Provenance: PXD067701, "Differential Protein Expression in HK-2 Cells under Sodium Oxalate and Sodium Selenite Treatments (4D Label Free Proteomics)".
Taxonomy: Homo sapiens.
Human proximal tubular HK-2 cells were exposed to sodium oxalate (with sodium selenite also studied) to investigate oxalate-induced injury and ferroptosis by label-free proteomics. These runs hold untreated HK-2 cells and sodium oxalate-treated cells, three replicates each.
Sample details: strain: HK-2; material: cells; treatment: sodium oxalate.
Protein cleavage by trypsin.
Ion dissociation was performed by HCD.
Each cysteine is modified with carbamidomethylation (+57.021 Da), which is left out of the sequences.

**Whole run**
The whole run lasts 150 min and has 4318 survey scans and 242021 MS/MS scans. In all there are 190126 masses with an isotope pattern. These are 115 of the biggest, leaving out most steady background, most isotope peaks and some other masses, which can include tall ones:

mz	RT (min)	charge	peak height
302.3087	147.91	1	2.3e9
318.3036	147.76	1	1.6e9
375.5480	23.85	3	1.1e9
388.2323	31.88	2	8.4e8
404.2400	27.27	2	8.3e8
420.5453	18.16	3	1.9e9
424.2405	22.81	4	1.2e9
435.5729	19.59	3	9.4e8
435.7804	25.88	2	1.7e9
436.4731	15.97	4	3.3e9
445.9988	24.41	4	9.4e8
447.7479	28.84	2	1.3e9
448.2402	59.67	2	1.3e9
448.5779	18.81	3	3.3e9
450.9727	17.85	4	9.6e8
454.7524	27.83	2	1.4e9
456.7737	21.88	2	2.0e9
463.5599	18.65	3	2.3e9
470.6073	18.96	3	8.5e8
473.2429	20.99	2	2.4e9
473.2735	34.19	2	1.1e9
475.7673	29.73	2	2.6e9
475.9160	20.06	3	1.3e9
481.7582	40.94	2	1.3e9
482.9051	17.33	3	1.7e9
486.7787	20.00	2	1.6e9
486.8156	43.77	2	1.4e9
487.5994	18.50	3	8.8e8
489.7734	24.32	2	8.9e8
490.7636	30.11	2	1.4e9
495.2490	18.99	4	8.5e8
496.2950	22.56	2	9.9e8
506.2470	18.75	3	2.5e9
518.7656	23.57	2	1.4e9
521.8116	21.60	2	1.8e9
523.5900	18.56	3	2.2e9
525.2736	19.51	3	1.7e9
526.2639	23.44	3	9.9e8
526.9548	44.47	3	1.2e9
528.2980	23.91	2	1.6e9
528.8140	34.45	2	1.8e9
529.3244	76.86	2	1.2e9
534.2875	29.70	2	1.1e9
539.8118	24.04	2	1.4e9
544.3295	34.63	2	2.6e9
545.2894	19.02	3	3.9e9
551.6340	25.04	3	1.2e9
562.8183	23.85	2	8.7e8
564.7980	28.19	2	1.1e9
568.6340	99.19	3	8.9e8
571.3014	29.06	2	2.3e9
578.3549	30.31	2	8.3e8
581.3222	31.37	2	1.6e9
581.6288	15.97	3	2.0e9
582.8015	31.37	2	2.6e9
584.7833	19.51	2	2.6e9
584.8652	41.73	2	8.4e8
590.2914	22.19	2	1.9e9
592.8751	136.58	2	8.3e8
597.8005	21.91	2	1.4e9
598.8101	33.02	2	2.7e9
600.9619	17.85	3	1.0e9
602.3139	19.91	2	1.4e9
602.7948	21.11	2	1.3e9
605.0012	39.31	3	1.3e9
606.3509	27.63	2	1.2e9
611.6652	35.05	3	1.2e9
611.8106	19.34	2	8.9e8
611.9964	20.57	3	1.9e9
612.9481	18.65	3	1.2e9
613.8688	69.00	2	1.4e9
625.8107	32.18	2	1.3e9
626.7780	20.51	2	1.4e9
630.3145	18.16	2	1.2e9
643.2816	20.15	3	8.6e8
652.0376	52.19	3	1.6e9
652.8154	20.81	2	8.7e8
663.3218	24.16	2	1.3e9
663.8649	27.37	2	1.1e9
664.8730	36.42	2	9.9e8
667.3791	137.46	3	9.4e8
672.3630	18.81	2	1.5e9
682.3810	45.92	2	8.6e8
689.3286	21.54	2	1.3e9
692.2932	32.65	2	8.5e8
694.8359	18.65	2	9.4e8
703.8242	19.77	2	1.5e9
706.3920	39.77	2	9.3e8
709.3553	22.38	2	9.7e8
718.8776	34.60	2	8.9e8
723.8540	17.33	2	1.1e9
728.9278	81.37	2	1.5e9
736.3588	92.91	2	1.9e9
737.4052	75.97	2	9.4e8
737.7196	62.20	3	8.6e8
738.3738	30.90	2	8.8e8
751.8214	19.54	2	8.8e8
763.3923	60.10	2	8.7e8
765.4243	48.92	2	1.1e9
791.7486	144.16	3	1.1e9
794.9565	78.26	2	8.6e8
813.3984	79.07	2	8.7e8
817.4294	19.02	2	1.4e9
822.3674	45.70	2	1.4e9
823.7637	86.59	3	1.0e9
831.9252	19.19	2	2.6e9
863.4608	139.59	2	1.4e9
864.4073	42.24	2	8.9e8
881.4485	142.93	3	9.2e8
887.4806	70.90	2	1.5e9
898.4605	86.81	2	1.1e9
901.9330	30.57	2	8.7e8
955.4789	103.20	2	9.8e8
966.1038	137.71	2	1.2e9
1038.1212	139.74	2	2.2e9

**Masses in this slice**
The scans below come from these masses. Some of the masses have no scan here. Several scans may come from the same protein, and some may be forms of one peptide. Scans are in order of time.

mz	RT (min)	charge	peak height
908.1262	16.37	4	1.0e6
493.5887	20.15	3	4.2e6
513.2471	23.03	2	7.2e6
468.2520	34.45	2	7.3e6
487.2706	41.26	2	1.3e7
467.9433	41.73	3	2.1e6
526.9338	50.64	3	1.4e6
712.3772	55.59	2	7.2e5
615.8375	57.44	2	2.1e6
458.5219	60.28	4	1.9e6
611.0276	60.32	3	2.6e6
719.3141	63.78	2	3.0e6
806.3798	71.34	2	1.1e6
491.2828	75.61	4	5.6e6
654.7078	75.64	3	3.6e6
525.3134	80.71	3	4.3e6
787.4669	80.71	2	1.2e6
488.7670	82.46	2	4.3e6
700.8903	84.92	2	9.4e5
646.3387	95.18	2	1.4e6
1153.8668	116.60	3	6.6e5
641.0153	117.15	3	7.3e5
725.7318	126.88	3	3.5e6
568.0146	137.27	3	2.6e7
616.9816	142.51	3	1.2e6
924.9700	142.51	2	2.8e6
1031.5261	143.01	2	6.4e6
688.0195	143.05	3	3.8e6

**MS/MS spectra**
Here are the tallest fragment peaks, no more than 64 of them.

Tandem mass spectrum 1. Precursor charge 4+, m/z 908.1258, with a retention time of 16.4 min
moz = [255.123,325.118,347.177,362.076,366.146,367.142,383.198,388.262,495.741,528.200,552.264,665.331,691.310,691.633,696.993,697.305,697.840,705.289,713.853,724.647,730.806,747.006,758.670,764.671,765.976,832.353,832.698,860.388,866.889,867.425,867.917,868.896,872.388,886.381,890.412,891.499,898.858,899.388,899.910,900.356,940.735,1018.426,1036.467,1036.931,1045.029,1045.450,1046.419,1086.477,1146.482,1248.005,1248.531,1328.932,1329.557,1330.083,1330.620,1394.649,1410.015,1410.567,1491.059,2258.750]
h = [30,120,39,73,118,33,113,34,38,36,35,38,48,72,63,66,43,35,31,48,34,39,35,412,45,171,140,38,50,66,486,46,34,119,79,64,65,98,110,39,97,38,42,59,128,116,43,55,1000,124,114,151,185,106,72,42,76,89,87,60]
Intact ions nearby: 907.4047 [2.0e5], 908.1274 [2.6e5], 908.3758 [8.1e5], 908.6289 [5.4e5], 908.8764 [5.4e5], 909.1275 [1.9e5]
Top candidate: no peptide assigned

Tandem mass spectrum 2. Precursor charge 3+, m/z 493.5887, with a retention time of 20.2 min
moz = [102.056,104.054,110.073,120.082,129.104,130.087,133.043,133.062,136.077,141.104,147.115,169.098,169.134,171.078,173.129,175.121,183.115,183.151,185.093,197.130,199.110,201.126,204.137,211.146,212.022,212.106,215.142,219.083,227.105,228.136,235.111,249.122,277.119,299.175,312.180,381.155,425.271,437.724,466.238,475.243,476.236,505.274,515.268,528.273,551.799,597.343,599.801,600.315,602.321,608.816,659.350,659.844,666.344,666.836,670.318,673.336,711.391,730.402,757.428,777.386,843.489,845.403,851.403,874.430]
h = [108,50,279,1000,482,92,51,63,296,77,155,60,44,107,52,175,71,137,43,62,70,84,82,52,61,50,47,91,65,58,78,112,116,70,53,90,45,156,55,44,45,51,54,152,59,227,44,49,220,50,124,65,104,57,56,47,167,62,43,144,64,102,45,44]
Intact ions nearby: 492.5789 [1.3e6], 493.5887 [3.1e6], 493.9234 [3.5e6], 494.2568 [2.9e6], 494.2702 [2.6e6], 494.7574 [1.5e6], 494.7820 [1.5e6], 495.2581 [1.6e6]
Top candidate: FDNCVLKPATEGK
Confidence in the match: near certain, 99%
Protein: ATPase family AAA domain-containing protein 3B (ATAD3B, Q5T9A4)
What each peak is: 120.082 imm(F) | 129.104 y1-H2O | 602.321 y6 | 147.115 y1 | 102.056 imm(E) | 666.344 y12(2+) | 130.087 y1-NH3 | 204.137 y2 | 235.111 a2 | 843.489 y8 | 730.402 y7 | 551.799 y10(2+) | 133.043 imm(C(cam)) | 608.816 y11(2+) | 600.315 y11-NH3(2+)

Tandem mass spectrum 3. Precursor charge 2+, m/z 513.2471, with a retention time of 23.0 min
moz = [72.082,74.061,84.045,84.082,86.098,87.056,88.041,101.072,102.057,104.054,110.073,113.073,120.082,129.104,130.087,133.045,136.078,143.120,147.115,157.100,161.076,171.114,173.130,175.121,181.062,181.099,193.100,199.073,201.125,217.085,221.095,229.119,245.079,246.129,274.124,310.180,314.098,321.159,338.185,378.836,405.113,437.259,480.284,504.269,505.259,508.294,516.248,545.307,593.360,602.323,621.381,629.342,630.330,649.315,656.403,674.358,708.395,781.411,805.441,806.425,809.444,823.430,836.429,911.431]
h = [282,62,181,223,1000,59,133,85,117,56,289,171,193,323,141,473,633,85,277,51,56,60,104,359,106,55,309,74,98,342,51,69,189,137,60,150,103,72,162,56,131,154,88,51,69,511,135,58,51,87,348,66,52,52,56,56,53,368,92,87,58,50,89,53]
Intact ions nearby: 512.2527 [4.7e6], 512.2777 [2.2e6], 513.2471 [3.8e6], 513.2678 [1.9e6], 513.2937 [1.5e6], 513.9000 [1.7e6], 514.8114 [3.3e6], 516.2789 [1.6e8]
Top candidate: DECLAVYR
Confidence in the match: near certain, 99%
Protein: Signal recognition particle subunit SRP72 (SRP72, O76094)
What each peak is: 86.098 imm(L/I) | 136.078 imm(Y) | 508.294 y4 | 133.045 imm(C(cam)) | 781.411 y6 | 175.121 y1 | 621.381 y5 | 217.085 a2 | 72.082 imm(V) | 245.079 b2 | 84.045 imm(E-H2O) | 338.185 y2 | 437.259 y3 | 246.129 int. CL-CO | 88.041 a1 | 405.113 b3 | 102.057 imm(E) | 143.120 int. AV-CO | 321.159 y2-NH3 | 171.114 int. AV | 274.124 int. CL

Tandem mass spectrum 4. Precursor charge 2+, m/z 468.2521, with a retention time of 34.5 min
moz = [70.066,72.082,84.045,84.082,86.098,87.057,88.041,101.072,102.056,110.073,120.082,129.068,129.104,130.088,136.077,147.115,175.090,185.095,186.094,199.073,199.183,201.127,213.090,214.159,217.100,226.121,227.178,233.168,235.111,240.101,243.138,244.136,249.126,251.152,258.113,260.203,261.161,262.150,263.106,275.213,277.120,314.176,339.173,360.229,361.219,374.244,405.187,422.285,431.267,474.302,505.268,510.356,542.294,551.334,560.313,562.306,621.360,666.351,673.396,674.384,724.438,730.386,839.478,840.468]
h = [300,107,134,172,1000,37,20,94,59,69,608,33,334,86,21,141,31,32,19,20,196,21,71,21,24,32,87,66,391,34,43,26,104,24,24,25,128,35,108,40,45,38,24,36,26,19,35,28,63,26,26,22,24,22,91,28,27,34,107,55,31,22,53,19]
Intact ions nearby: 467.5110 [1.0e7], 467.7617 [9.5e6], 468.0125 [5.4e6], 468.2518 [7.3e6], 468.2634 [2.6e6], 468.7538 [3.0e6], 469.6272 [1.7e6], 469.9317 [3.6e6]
Top candidate: DFLEAVNK
Confidence in the match: very likely, 95%
Protein: 26S proteasome regulatory subunit 7 (PSMC2, P35998)
What each peak is: 86.098 imm(L/I) | 120.082 imm(F) | 235.111 a2 | 129.104 y1-H2O | 84.082 imm(K-NH3) | 147.115 y1 | 84.045 imm(E-H2O) | 261.161 y2 | 263.106 b2 | 673.396 y6 | 72.082 imm(V) | 560.313 y5 | 130.088 y1-NH3 | 431.267 y4 | 102.056 imm(E) | 243.138 int. LE | 314.176 int. LEA | 87.057 imm(N) | 360.229 y3 | 244.136 y2-NH3 | 542.294 y5-H2O | 88.041 a1

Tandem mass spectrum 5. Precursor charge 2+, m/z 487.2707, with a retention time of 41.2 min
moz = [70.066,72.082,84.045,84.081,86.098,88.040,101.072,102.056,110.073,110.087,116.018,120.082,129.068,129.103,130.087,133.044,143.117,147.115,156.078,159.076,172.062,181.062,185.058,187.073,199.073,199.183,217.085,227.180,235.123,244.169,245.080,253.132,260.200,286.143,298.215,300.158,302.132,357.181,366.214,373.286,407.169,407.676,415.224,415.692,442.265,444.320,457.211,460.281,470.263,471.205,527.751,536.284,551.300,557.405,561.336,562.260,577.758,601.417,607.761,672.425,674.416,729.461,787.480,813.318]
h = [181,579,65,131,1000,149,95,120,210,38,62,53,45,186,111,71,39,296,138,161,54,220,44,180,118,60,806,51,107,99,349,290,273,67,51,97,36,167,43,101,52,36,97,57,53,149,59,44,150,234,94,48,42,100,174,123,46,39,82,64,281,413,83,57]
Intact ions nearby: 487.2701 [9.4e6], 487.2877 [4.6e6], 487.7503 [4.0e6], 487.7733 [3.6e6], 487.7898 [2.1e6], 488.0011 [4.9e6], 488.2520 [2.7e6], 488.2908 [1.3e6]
Top candidate: DEGDIALLK
Confidence in the match: near certain, 99%
Protein: 26S proteasome regulatory subunit 7 (PSMC2, P35998)
What each peak is: 86.098 imm(L/I) | 217.085 a2 | 729.461 y7 | 245.080 b2 | 147.115 y1 | 260.200 y2 | 129.103 y1-H2O | 187.073 int. EG | 357.181 int. GDIA | 88.040 a1 | 444.320 y4 | 84.081 imm(K-NH3) | 102.056 imm(E) | 130.087 y1-NH3 | 373.286 y3 | 557.405 y5 | 300.158 int. DIA | 286.143 int. GDI | 84.045 imm(E-H2O) | 199.183 int. LL-CO | 227.180 int. LL | 298.215 int. IAL

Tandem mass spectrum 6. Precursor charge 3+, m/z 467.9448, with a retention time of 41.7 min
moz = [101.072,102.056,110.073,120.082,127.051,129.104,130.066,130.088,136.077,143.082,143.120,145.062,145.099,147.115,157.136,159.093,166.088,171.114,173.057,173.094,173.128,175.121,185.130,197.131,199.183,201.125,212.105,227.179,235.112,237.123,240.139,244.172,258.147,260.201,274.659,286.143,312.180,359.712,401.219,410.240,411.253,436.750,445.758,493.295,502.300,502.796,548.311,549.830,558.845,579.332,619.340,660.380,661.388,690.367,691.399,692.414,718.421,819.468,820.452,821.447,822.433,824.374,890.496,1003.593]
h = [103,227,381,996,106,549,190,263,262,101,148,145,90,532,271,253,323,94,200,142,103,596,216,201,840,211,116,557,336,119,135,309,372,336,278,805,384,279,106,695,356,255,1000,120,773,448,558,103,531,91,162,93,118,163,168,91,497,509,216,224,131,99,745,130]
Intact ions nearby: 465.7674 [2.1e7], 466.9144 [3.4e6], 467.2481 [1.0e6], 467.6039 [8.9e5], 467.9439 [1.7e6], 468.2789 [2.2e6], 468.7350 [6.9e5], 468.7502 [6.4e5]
Top candidate: DGILLATGLHVHR
Confidence in the match: near certain, 99%
Protein: Retinoic acid receptor RXR-beta (RXRB, P28702) (or a close relative)
What each peak is: 445.758 y8(2+) | 199.183 int. IL-CO | 286.143 b3 | 502.300 y9(2+) | 890.496 y8 | 410.240 y7(2+) | 175.121 y1 | 548.311 y4 | 227.179 int. IL | 558.845 y10(2+) | 819.468 y7 | 718.421 y6 | 312.180 y2 | 110.073 imm(H) | 258.147 a3 | 411.253 y3 | 359.712 y6(2+) | 274.659 y4(2+) | 157.136 int. LA-CO | 436.750 y8-H2O(2+) | 185.130 int. LA | 173.057 b2 | 143.120 int. GI-CO | 145.062 a2 | 173.094 int. AT | 1003.593 y9 | 493.295 y9-H2O(2+) | 661.388 y5 | 549.830 y10-H2O(2+) | 171.114 int. GI | 145.099 int. AT-CO

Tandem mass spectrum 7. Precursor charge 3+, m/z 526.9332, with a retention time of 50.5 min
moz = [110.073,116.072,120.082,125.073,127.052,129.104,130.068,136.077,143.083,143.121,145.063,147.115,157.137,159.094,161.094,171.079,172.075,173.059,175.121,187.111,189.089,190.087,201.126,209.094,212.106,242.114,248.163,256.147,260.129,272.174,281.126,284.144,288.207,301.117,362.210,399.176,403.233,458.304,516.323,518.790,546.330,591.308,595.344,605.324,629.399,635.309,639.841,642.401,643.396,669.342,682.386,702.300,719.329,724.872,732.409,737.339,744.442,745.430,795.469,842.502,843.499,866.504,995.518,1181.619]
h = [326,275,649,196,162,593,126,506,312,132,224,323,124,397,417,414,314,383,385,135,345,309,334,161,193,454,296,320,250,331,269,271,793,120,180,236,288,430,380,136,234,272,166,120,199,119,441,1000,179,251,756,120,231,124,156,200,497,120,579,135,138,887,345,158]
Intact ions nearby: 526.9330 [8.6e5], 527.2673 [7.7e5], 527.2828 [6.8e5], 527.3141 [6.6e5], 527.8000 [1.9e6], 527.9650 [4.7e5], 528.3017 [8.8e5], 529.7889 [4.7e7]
Top candidate: DGQPWDMYKPLTK
Confidence in the match: near certain, 99%
Protein: Large ribosomal subunit protein mL39 (MRPL39, Q9NYK5)
What each peak is: 129.104 y1-H2O | 136.077 imm(Y) | 639.841 y10(2+) | 458.304 y4 | 159.094 imm(W) | 173.059 b2 | 147.115 y1 | 248.163 y2 | 116.072 y2-NH3(2+) | 591.308 y9(2+) | 145.063 a2 | 1181.619 y9 | 301.117 b3

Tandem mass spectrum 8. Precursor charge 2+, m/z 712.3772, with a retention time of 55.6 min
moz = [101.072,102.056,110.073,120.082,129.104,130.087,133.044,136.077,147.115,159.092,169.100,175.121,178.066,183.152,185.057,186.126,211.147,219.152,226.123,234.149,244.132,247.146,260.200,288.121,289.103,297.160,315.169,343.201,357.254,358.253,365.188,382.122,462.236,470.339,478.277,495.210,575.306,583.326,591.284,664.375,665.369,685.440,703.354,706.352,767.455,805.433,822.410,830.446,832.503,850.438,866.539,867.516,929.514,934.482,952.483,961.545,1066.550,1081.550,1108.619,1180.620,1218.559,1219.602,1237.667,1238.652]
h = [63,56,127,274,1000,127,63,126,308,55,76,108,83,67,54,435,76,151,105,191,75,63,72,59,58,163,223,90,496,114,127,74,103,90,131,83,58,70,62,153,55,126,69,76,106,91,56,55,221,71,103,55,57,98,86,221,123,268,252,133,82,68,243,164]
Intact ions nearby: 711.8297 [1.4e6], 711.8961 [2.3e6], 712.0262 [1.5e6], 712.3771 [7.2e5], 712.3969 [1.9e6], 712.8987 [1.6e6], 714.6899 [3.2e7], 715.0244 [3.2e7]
Top candidate: DKVFEVMLATDR
Confidence in the match: near certain, 99%
Protein: Protein-L-isoaspartate(D-aspartate) O-methyltransferase (PCMT1, P22061)
What each peak is: 120.082 imm(F) | 1081.550 y9 | 1180.620 y10 | 175.121 y1 | 226.123 b2-H2O | 462.236 y4 | 934.482 y8 | 805.433 y7 | 343.201 b3 | 706.352 y6 | 244.132 b2 | 102.056 imm(E)

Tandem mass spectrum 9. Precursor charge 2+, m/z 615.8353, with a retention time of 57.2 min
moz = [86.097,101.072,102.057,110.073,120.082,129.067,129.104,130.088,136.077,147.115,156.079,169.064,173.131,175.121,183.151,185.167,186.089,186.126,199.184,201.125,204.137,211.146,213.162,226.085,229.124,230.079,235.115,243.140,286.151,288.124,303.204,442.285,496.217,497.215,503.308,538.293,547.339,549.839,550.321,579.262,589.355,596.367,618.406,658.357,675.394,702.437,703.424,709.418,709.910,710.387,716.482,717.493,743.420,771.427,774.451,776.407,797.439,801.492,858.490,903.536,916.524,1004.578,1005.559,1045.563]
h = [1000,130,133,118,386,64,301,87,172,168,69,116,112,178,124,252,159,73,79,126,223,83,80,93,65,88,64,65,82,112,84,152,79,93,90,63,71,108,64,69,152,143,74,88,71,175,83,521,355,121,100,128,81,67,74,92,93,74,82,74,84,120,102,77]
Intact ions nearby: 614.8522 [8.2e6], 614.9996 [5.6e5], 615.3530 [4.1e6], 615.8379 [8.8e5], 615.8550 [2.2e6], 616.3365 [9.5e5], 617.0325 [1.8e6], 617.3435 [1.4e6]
Top candidate: GQEDVLFPVAR
Confidence in the match: near certain, 99%
Protein: Alanine--tRNA ligase, mitochondrial (AARS2, Q5JTZ9)
What each peak is: 86.097 imm(L/I) | 120.082 imm(F) | 175.121 y1 | 702.437 y6 | 186.089 b2 | 589.355 y5 | 442.285 y4 | 102.057 imm(E) | 101.072 imm(Q) | 169.064 b2-NH3 | 916.524 y8 | 1045.563 y9 | 801.492 y7

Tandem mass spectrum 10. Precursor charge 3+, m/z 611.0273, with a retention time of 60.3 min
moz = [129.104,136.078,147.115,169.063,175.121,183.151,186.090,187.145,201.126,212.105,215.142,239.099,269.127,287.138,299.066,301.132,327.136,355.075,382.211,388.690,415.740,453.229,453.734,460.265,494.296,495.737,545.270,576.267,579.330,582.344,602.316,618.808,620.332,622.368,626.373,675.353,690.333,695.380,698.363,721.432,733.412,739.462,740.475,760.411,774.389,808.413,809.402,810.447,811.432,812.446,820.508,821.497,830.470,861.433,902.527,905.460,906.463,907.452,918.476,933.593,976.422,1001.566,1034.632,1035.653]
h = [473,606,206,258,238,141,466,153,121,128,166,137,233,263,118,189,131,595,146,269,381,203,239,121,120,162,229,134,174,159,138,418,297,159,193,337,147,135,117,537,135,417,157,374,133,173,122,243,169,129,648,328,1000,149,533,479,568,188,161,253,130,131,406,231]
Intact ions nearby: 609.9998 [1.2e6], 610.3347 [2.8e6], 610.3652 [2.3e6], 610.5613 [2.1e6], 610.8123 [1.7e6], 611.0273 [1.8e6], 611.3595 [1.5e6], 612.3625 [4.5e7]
Top candidate: KPLMGVIYVPLTDKEK
Confidence in the match: very likely, 90%
Protein: Protein-L-isoaspartate(D-aspartate) O-methyltransferase (PCMT1, P22061)
What each peak is: 830.470 y7 | 136.078 imm(Y) | 902.527 b8 | 129.104 y1-H2O | 739.462 b7 | 415.740 y7(2+) | 620.332 y5 | 147.115 y1 | 626.373 b6 | 602.316 y5-H2O | 733.412 y6

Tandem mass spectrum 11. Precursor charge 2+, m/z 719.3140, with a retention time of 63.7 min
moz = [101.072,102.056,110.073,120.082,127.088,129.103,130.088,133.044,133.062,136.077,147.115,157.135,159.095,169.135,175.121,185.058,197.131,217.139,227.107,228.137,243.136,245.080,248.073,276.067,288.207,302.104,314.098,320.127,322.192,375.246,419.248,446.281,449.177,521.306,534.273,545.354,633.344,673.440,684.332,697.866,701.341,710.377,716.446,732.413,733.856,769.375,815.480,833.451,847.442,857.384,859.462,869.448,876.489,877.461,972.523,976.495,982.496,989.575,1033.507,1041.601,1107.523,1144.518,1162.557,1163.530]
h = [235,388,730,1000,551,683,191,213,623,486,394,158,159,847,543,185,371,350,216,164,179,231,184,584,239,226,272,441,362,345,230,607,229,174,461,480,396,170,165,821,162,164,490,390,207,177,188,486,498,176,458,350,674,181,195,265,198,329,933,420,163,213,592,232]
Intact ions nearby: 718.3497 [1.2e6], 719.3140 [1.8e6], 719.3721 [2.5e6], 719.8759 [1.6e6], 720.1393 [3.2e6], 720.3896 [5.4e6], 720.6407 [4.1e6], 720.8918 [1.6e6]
Top candidate: DCEGEDVVDMLR
Confidence in the match: near certain, 99%
Protein: Hexokinase HKDC1 (HKDC1, Q2TB90)
What each peak is: 1033.507 y9 | 1162.557 y10 | 276.067 b2 | 175.121 y1 | 847.442 y7 | 534.273 y4 | 633.344 y5 | 732.413 y6 | 102.056 imm(E) | 976.495 y8 | 288.207 y2 | 419.248 y3 | 133.044 imm(C(cam)) | 248.073 a2

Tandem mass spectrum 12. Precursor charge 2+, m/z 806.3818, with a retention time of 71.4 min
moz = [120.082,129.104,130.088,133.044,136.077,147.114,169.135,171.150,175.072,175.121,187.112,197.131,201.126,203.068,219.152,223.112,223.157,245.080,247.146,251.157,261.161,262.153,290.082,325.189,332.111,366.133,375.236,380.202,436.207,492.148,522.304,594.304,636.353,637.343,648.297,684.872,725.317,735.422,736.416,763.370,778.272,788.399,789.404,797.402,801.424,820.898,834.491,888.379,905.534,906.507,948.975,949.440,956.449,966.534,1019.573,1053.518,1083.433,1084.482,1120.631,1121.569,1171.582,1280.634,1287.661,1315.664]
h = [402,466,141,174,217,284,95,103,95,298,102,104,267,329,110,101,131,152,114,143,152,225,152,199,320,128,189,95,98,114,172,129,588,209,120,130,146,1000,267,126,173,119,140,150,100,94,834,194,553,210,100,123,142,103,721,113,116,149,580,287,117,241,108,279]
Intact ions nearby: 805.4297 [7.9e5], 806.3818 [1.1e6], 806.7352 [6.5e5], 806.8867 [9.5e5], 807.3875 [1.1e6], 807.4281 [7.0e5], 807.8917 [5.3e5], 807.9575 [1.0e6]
Top candidate: SDECTNAVVNFLSR
Confidence in the match: very likely, 90%
Protein: Enoyl-CoA delta isomerase 2 (ECI2, O75521)
What each peak is: 735.422 y6 | 834.491 y7 | 1019.573 y9 | 636.353 y5 | 1120.631 y10 | 905.534 y8 | 120.082 imm(F) | 203.068 b2 | 332.111 b3 | 175.121 y1 | 201.126 int. LS | 1280.634 y11 | 262.153 y2 | 375.236 y3 | 133.044 imm(C(cam)) | 778.272 b7 | 522.304 y4 | 290.082 int. EC | 245.080 int. DE | 261.161 int. FL | 492.148 b4 | 175.072 a2

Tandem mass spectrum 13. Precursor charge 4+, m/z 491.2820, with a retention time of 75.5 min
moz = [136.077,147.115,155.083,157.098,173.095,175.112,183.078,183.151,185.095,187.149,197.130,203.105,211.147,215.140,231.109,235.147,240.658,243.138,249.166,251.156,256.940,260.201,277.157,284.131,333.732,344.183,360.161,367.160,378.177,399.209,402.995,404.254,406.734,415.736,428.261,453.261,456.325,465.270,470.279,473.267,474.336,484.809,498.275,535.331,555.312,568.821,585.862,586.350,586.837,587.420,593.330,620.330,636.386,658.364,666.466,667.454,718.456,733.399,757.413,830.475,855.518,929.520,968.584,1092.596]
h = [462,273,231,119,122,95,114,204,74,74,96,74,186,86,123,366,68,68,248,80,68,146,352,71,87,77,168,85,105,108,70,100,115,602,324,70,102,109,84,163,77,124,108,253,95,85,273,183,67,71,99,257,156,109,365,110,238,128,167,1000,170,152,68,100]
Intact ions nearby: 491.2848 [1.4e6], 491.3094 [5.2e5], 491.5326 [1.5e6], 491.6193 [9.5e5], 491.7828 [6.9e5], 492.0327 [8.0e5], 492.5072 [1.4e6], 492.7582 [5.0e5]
Relative to scan 10, the neutral mass is about 131.04 Da heavier. Shared peaks include scan 10's y1, y5, y6, y7 and y7(2+). Moved by the same mass: that scan's b6 to 757.413 (b7 here).
Top candidate: MKPLMGVIYVPLTDKEK
Confidence in the match: near certain, 99%
Protein: Protein-L-isoaspartate(D-aspartate) O-methyltransferase (PCMT1, P22061)
What each peak is: 830.475 y7 | 415.736 y7(2+) | 136.077 imm(Y) | 147.115 y1 | 620.330 y5 | 757.413 b7 | 929.520 y8 | 733.399 y6 | 406.734 y7-H2O(2+) | 465.270 y8(2+) | 498.275 y13(3+) | 399.209 int. PLMG | 1092.596 y9 | 404.254 y3 | 555.312 int. PLTDK | 470.279 b4 | 453.261 b4-NH3

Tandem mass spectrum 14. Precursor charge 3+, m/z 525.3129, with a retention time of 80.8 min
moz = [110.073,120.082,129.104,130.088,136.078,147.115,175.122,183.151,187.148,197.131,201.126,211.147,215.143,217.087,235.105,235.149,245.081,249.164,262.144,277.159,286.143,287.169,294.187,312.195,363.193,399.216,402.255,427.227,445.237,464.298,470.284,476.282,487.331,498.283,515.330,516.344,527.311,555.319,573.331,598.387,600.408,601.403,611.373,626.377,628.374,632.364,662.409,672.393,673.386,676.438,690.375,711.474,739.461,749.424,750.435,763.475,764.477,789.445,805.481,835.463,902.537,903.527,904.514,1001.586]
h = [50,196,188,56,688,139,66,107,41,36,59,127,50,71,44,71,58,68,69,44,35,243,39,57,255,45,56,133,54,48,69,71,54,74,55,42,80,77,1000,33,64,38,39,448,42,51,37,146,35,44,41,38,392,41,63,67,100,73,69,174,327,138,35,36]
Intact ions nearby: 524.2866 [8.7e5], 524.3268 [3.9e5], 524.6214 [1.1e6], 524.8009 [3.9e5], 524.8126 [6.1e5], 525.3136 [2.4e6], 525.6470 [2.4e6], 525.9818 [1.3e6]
Compared with scan 10, this peptide measures about 257.14 Da lighter. The peaks in common include that scan's b6, b7, b8 and y1. Moved by the same mass, divided by the ion's charge: that scan's y5 to 363.193 (y3 here), y7 to 573.331 (y5 here), y7(2+) to 287.169 (y5(2+) here).
Top candidate: KPLMGVIYVPLTDK
Confidence in the match: near certain, 99%
Protein: Protein-L-isoaspartate(D-aspartate) O-methyltransferase (PCMT1, P22061)
What each peak is: 573.331 y5 | 136.078 imm(Y) | 626.377 b6 | 739.461 b7 | 902.537 b8 | 363.193 y3 | 287.169 y5(2+) | 129.104 y1-H2O | 835.463 y7 | 672.393 y6 | 147.115 y1 | 211.147 int. PL | 183.151 int. PL-CO | 527.311 b5 | 555.319 y5-H2O | 498.283 int. PLMGV | 476.282 y4 | 262.144 y2 | 470.284 b4 | 249.164 int. IY-CO | 312.195 int. PLT | 130.088 y1-NH3 | 215.143 int. LT | 277.159 int. IY | 187.148 int. LT-CO | 294.187 int. PLT-H2O | 1001.586 b9 | 197.131 int. VP

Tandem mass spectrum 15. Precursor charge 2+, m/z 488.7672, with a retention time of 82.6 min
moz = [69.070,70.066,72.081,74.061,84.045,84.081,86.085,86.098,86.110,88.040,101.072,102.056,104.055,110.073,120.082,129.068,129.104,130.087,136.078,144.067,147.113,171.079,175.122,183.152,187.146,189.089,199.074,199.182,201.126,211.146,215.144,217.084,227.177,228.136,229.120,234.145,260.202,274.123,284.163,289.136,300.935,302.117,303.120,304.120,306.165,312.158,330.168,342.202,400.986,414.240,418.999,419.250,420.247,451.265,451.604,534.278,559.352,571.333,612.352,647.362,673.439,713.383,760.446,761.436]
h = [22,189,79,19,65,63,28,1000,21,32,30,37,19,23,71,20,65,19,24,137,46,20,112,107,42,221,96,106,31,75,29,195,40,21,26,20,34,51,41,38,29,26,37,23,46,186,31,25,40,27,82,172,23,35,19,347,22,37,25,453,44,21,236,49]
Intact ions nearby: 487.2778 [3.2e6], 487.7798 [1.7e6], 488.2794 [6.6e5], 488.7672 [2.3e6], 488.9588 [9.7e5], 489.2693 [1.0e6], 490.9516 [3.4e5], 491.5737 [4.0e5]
Top candidate: DTLLDIMR
Confidence in the match: near certain, 99%
Protein: Hexokinase HKDC1 (HKDC1, Q2TB90)
What each peak is: 86.098 imm(L/I) | 647.362 y5 | 534.278 y4 | 760.446 y6 | 189.089 a2 | 217.084 b2 | 312.158 b3-H2O | 419.250 y3 | 175.122 y1 | 199.182 int. LL-CO | 199.074 b2-H2O | 306.165 y2 | 227.177 int. LL | 289.136 y2-NH3 | 88.040 a1 | 201.126 int. LD-CO | 330.168 b3 | 229.120 int. LD | 74.061 imm(T) | 104.055 imm(M)

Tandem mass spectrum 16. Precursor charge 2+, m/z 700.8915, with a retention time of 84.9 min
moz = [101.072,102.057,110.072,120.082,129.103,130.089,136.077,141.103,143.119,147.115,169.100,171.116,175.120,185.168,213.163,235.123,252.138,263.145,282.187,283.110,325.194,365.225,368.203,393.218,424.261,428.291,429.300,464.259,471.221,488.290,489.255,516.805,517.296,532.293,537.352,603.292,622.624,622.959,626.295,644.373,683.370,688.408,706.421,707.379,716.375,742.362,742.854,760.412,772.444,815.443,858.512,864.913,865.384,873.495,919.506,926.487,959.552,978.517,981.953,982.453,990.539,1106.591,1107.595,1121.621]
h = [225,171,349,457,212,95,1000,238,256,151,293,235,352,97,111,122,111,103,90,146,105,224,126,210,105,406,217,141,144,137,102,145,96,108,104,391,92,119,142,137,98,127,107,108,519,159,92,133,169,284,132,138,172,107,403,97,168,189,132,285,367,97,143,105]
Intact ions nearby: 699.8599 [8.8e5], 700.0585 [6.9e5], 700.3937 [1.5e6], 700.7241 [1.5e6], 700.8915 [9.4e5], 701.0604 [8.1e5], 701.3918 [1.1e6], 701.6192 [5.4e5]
Top candidate: EPALAFQLELNR
Confidence in the match: likely, 80%
Protein: Acetyl-CoA carboxylase 1 (ACACA, Q13085) (or a close relative), if the peptide is right
What each peak is: 120.082 imm(F) | 919.506 y7 | 990.539 y8 | 175.120 y1 | 101.072 imm(Q) | 393.218 b4-H2O | 102.057 a1 | 772.444 y6 | 464.259 b5-H2O | 644.373 y5

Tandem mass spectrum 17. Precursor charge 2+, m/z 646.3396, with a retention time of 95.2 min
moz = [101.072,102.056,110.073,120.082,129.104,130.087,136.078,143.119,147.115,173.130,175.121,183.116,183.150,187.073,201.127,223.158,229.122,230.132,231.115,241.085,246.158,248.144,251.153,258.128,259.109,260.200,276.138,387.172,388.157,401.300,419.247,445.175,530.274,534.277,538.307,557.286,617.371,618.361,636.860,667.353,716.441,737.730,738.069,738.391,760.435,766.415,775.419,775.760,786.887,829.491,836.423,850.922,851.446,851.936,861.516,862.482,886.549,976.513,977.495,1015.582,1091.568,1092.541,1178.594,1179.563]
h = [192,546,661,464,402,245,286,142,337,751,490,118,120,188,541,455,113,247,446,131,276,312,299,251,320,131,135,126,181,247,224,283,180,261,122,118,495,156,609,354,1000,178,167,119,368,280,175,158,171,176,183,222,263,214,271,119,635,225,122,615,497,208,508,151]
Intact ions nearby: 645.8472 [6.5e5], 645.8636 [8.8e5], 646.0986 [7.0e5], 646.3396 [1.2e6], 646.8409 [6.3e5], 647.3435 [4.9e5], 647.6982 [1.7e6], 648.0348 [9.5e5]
Against scan 15, this peptide measures about 315.14 Da heavier. Recurring here: scan 15's y1, y3, y4 and y6.
Top candidate: LSDDTLLDIMR
Confidence in the match: near certain, 99%
Protein: Hexokinase HKDC1 (HKDC1, Q2TB90)
What each peak is: 173.130 a2 | 201.127 b2 | 1178.594 y10 | 1091.568 y9 | 175.121 y1 | 760.435 y6 | 534.277 y4 | 976.513 y8 | 419.247 y3 | 183.116 b2-H2O

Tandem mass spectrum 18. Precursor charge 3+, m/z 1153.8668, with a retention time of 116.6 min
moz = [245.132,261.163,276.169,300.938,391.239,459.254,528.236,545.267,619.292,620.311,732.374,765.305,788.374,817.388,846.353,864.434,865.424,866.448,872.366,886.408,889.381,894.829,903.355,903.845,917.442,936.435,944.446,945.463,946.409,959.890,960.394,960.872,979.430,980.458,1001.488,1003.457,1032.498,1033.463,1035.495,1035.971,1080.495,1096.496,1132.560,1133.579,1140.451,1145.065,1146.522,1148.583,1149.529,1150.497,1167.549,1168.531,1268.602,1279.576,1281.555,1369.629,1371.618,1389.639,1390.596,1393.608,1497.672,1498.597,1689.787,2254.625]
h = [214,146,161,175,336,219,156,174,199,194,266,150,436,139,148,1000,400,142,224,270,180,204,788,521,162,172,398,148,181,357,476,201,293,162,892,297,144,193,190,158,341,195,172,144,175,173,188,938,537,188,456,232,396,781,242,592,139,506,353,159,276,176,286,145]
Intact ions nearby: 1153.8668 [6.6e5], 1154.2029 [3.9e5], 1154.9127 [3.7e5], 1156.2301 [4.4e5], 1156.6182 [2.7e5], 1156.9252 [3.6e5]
Top candidate: GADPFKGDPFQN[+0.9840]DPFAEQQTTSTDPFGGDPFK
Confidence in the match: toss-up, 40%
Also possible: GADPFKGDPFQNDPFAEQ[+0.9840]QTTSTDPFGGDPFK (long shot, 15%); GADPFKGDPFQNDPFAEQQTTSTDPFGGDPFK isolated at M+1 (long shot, 15%); GADPFKGDPFQNDPFAEQQ[+0.9840]TTSTDPFGGDPFK (long shot, 5%)
Protein: Epidermal growth factor receptor substrate 15-like 1 (EPS15L1, Q9UBC2), if the peptide is right
What each peak is (best match): 864.434 y8 | 1279.576 y23-NH3(2+) | 1369.629 y13 | 1149.529 y11-H2O | 1167.549 y11 | 788.374 b8 | 1268.602 y12 | 1390.596 b13 | 1080.495 y10 | 391.239 y3 | 1497.672 y14 | 1096.496 b20(2+) | 620.311 y6 | 1035.495 y19(2+) | 1150.497 y21(2+) | 545.267 y5-H2O | 1032.498 b10

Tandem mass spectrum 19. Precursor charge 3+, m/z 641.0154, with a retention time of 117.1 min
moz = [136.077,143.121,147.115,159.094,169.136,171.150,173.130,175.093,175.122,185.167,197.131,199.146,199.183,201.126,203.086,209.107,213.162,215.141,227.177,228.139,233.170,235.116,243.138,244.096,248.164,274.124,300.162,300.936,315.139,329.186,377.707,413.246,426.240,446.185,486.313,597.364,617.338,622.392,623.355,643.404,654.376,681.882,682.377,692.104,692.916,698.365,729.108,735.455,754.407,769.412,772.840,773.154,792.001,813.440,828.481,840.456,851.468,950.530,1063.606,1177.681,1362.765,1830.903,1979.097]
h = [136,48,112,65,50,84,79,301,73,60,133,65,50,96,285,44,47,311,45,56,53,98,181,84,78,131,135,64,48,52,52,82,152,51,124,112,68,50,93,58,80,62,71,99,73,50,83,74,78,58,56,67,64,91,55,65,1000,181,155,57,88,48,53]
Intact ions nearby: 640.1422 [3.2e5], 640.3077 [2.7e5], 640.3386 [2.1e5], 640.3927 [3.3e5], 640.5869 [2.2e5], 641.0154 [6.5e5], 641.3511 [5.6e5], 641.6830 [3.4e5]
Top candidate: MAAGDIGELLVPHMPTIR
Confidence in the match: near certain, 99%
Protein: Ubiquitin carboxyl-terminal hydrolase 13 (USP13, Q92995)
What each peak is: 851.468 y7 | 215.141 int. TI | 175.093 a2 | 203.086 b2 | 950.530 y8 | 1063.606 y9 | 426.240 y7(2+) | 197.131 int. VP | 274.124 b3 | 486.313 y4 | 1362.765 y12 | 244.096 int. AGD | 754.407 y6 | 175.122 y1 | 617.338 y5 | 681.882 y12(2+) | 185.167 int. LV-CO | 377.707 y6(2+) | 169.136 int. VP-CO | 199.183 int. LL-CO | 213.162 int. LV | 227.177 int. LL

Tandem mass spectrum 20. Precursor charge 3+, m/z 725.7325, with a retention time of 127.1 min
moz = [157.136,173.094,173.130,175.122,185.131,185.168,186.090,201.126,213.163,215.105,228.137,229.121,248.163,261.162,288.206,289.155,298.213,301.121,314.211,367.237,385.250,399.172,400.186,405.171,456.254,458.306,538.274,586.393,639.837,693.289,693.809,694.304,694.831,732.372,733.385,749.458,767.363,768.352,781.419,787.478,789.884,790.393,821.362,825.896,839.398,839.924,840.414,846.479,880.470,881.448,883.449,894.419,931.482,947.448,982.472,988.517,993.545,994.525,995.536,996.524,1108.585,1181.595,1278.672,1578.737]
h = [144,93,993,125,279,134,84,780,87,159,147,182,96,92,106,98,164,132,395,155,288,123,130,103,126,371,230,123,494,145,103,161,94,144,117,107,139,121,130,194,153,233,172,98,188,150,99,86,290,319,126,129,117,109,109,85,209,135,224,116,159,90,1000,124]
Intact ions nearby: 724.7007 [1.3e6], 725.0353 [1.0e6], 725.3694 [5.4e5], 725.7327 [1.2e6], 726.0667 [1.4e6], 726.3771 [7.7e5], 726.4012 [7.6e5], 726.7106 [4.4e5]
Relative to scan 7, this peptide measures about 596.40 Da heavier. Recurring here: that scan's y2, y4, y9 and y10(2+).
Top candidate: SILALVDGQPWDMYKPLTK
Confidence in the match: near certain, 99%
Protein: Large ribosomal subunit protein mL39 (MRPL39, Q9NYK5)
What each peak is: 1278.672 y10 | 173.130 a2 | 201.126 b2 | 639.837 y10(2+) | 314.211 b3 | 458.306 y4 | 880.470 b9-NH3 | 385.250 b4 | 185.131 int. LA | 995.536 y8 | 298.213 int. ILA | 215.105 int. VD | 367.237 b4-H2O | 789.884 y13(2+) | 157.136 int. LA-CO | 732.372 y12(2+) | 185.168 int. LV-CO | 400.186 int. VDGQ | 1578.737 y13 | 586.393 y5 | 399.172 int. PWD | 931.482 y16(2+) | 749.458 y6 | 248.163 y2 | 1181.595 y9 | 213.163 int. LV | 186.090 int. GQ

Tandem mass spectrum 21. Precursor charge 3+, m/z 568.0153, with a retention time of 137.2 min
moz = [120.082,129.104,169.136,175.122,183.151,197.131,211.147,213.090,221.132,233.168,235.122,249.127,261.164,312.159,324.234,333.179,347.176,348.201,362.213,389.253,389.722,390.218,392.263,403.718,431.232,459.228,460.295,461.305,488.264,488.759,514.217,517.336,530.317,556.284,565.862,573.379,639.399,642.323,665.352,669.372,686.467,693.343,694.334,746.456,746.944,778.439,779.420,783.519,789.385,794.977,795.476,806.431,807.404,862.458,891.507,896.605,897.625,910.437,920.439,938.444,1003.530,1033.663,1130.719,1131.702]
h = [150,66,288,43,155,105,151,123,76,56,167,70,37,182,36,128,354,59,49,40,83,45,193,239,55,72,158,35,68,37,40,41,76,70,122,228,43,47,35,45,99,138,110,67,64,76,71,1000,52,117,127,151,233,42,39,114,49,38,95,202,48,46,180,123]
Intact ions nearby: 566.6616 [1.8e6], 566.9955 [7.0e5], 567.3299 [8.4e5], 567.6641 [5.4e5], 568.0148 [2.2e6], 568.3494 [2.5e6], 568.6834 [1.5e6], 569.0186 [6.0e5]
Top candidate: not identified

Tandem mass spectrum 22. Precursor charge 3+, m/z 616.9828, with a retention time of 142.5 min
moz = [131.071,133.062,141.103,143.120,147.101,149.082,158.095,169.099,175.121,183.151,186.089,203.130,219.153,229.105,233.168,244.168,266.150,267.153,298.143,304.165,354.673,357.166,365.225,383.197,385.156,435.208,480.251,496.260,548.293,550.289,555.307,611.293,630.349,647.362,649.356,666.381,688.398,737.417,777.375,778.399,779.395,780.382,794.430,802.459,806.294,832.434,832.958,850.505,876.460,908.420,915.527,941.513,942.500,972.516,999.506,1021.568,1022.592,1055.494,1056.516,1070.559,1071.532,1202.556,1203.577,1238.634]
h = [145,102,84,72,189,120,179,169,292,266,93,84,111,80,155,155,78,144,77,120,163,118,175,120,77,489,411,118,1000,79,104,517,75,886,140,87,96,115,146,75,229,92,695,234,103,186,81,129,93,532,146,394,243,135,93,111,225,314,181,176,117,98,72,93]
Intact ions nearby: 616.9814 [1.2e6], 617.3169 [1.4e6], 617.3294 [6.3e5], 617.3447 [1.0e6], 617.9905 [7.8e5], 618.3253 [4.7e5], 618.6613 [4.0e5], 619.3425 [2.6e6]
Top candidate: MPPAVDPAEFFVLMER
Confidence in the match: near certain, 99%
Protein: Small ribosomal subunit protein mS26 (MRPS26, Q9BYN8)
What each peak is: 548.293 y4 | 647.362 y5 | 794.430 y6 | 908.420 b9 | 611.293 b6 | 435.208 y3 | 480.251 int. PPAVD | 941.513 y7 | 1055.494 b10 | 175.121 y1 | 779.395 b8 | 158.095 y1-NH3 | 1070.559 y8 | 365.225 int. PPAV | 169.099 int. PA | 304.165 y2 | 383.197 int. PAVD | 496.260 b5 | 1202.556 b11 | 1238.634 y10 | 141.103 int. PA-CO | 229.105 b2 | 266.150 int. PPA | 298.143 int. PAE

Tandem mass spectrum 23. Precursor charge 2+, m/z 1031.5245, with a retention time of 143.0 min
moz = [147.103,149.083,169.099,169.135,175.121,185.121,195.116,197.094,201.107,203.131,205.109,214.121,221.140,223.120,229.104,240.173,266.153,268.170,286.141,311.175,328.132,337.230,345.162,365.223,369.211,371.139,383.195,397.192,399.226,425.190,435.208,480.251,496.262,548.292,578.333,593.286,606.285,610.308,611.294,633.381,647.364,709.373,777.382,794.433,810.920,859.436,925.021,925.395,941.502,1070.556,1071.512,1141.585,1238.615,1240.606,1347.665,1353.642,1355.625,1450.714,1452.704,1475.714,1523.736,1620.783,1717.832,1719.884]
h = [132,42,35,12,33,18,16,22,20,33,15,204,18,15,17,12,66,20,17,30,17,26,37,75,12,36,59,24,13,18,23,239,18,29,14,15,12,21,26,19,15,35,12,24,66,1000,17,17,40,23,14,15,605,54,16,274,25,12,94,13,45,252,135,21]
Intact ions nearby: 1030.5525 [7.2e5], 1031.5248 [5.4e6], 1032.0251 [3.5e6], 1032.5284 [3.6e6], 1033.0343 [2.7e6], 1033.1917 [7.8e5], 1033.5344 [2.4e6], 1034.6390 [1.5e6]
Against scan 22, this peptide measures about 213.11 Da heavier. Recurring here: that scan's y1, y3, y4, y5, y6, y7, y8 and y10. Moved by the same mass: that scan's b5 to 709.373 (b7 here).
Top candidate: VNMPPAVDPAEFFVLMER
Confidence in the match: near certain, 99%
Protein: Small ribosomal subunit protein mS26 (MRPS26, Q9BYN8)
What each peak is: 859.436 y15(2+) | 1238.615 y10 | 1353.642 y11 | 1620.783 y14 | 480.251 int. PPAVD | 214.121 b2 | 1452.704 y12 | 365.223 int. PPAV | 266.153 int. PPA | 810.920 y14(2+) | 383.195 int. PAVD | 1523.736 y13 | 941.502 y7 | 345.162 b3 | 709.373 b7 | 169.099 int. PA | 175.121 y1 | 548.292 y4 | 611.294 y10-NH3(2+) | 397.192 int. MPPA | 794.433 y6 | 435.208 y3 | 1070.556 y8 | 197.094 b2-NH3 | 610.308 b6 | 201.107 int. MP-CO | 268.170 int. PAV | 425.190 b4-NH3 | 328.132 b3-NH3 | 286.141 int. AVD | 229.104 int. MP | 195.116 int. PP | 1141.585 y9 | 647.364 y5 | 593.286 b6-NH3 | 777.382 y6-NH3

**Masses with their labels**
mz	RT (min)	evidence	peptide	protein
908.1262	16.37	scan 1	unknown	-
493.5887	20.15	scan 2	FDNCVLKPATEGK	ATAD3B
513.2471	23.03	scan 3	DECLAVYR	SRP72
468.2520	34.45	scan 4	DFLEAVNK	PSMC2
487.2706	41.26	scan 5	DEGDIALLK	PSMC2
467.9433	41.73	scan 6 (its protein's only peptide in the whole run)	DGILLATGLHVHR	RXRB (or a close relative) (rests on one peptide)
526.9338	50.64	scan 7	DGQPWDMYKPLTK	MRPL39
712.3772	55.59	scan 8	DKVFEVMLATDR	PCMT1
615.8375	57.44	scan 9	GQEDVLFPVAR	AARS2
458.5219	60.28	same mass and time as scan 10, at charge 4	KPLMGVIYVPLTDKEK	PCMT1
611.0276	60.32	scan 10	KPLMGVIYVPLTDKEK	PCMT1
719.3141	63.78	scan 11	DCEGEDVVDMLR	HKDC1
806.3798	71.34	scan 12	SDECTNAVVNFLSR	ECI2
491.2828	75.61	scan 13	MKPLMGVIYVPLTDKEK	PCMT1
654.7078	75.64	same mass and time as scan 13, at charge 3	MKPLMGVIYVPLTDKEK	PCMT1
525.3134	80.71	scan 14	KPLMGVIYVPLTDK	PCMT1
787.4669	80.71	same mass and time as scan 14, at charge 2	KPLMGVIYVPLTDK	PCMT1
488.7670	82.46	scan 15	DTLLDIMR	HKDC1
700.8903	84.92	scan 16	EPALAFQLELNR (uncertain)	ACACA (or a close relative), if the peptide is right
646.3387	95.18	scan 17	LSDDTLLDIMR	HKDC1
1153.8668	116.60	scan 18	GADPFKGDPFQN[+0.9840]DPFAEQQTTSTDPFGGDPFK (only a guess)	EPS15L1, if the peptide is right
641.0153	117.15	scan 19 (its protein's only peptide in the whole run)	MAAGDIGELLVPHMPTIR	USP13 (rests on one peptide)
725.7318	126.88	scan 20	SILALVDGQPWDMYKPLTK	MRPL39
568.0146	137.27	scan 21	unknown	-
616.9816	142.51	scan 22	MPPAVDPAEFFVLMER	MRPS26
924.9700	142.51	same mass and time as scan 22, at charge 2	MPPAVDPAEFFVLMER	MRPS26
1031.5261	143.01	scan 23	VNMPPAVDPAEFFVLMER	MRPS26
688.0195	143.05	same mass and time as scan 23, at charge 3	VNMPPAVDPAEFFVLMER	MRPS26

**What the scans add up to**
- Scans 4 and 5: 2 peptides of 26S proteasome regulatory subunit 7 (PSMC2, P35998). These scans cover residues 26-34 and 408-415 of its 433 residues.
- Scans 7 and 20: 2 peptides of Large ribosomal subunit protein mL39 (MRPL39, Q9NYK5). These scans cover residues 103-121 of its 338 residues.
- Scans 8, 10, 13 and 14: 4 peptides of Protein-L-isoaspartate(D-aspartate) O-methyltransferase (PCMT1, P22061). These scans cover residues 26-37 and 205-221 of its 227 residues.
- Scans 11, 15 and 17: 3 peptides of Hexokinase HKDC1 (HKDC1, Q2TB90). These scans cover residues 31-41 and 626-637 of its 917 residues.
- Scans 22 and 23: 2 peptides of Small ribosomal subunit protein mS26 (MRPS26, Q9BYN8). These scans cover residues 42-59 of its 205 residues.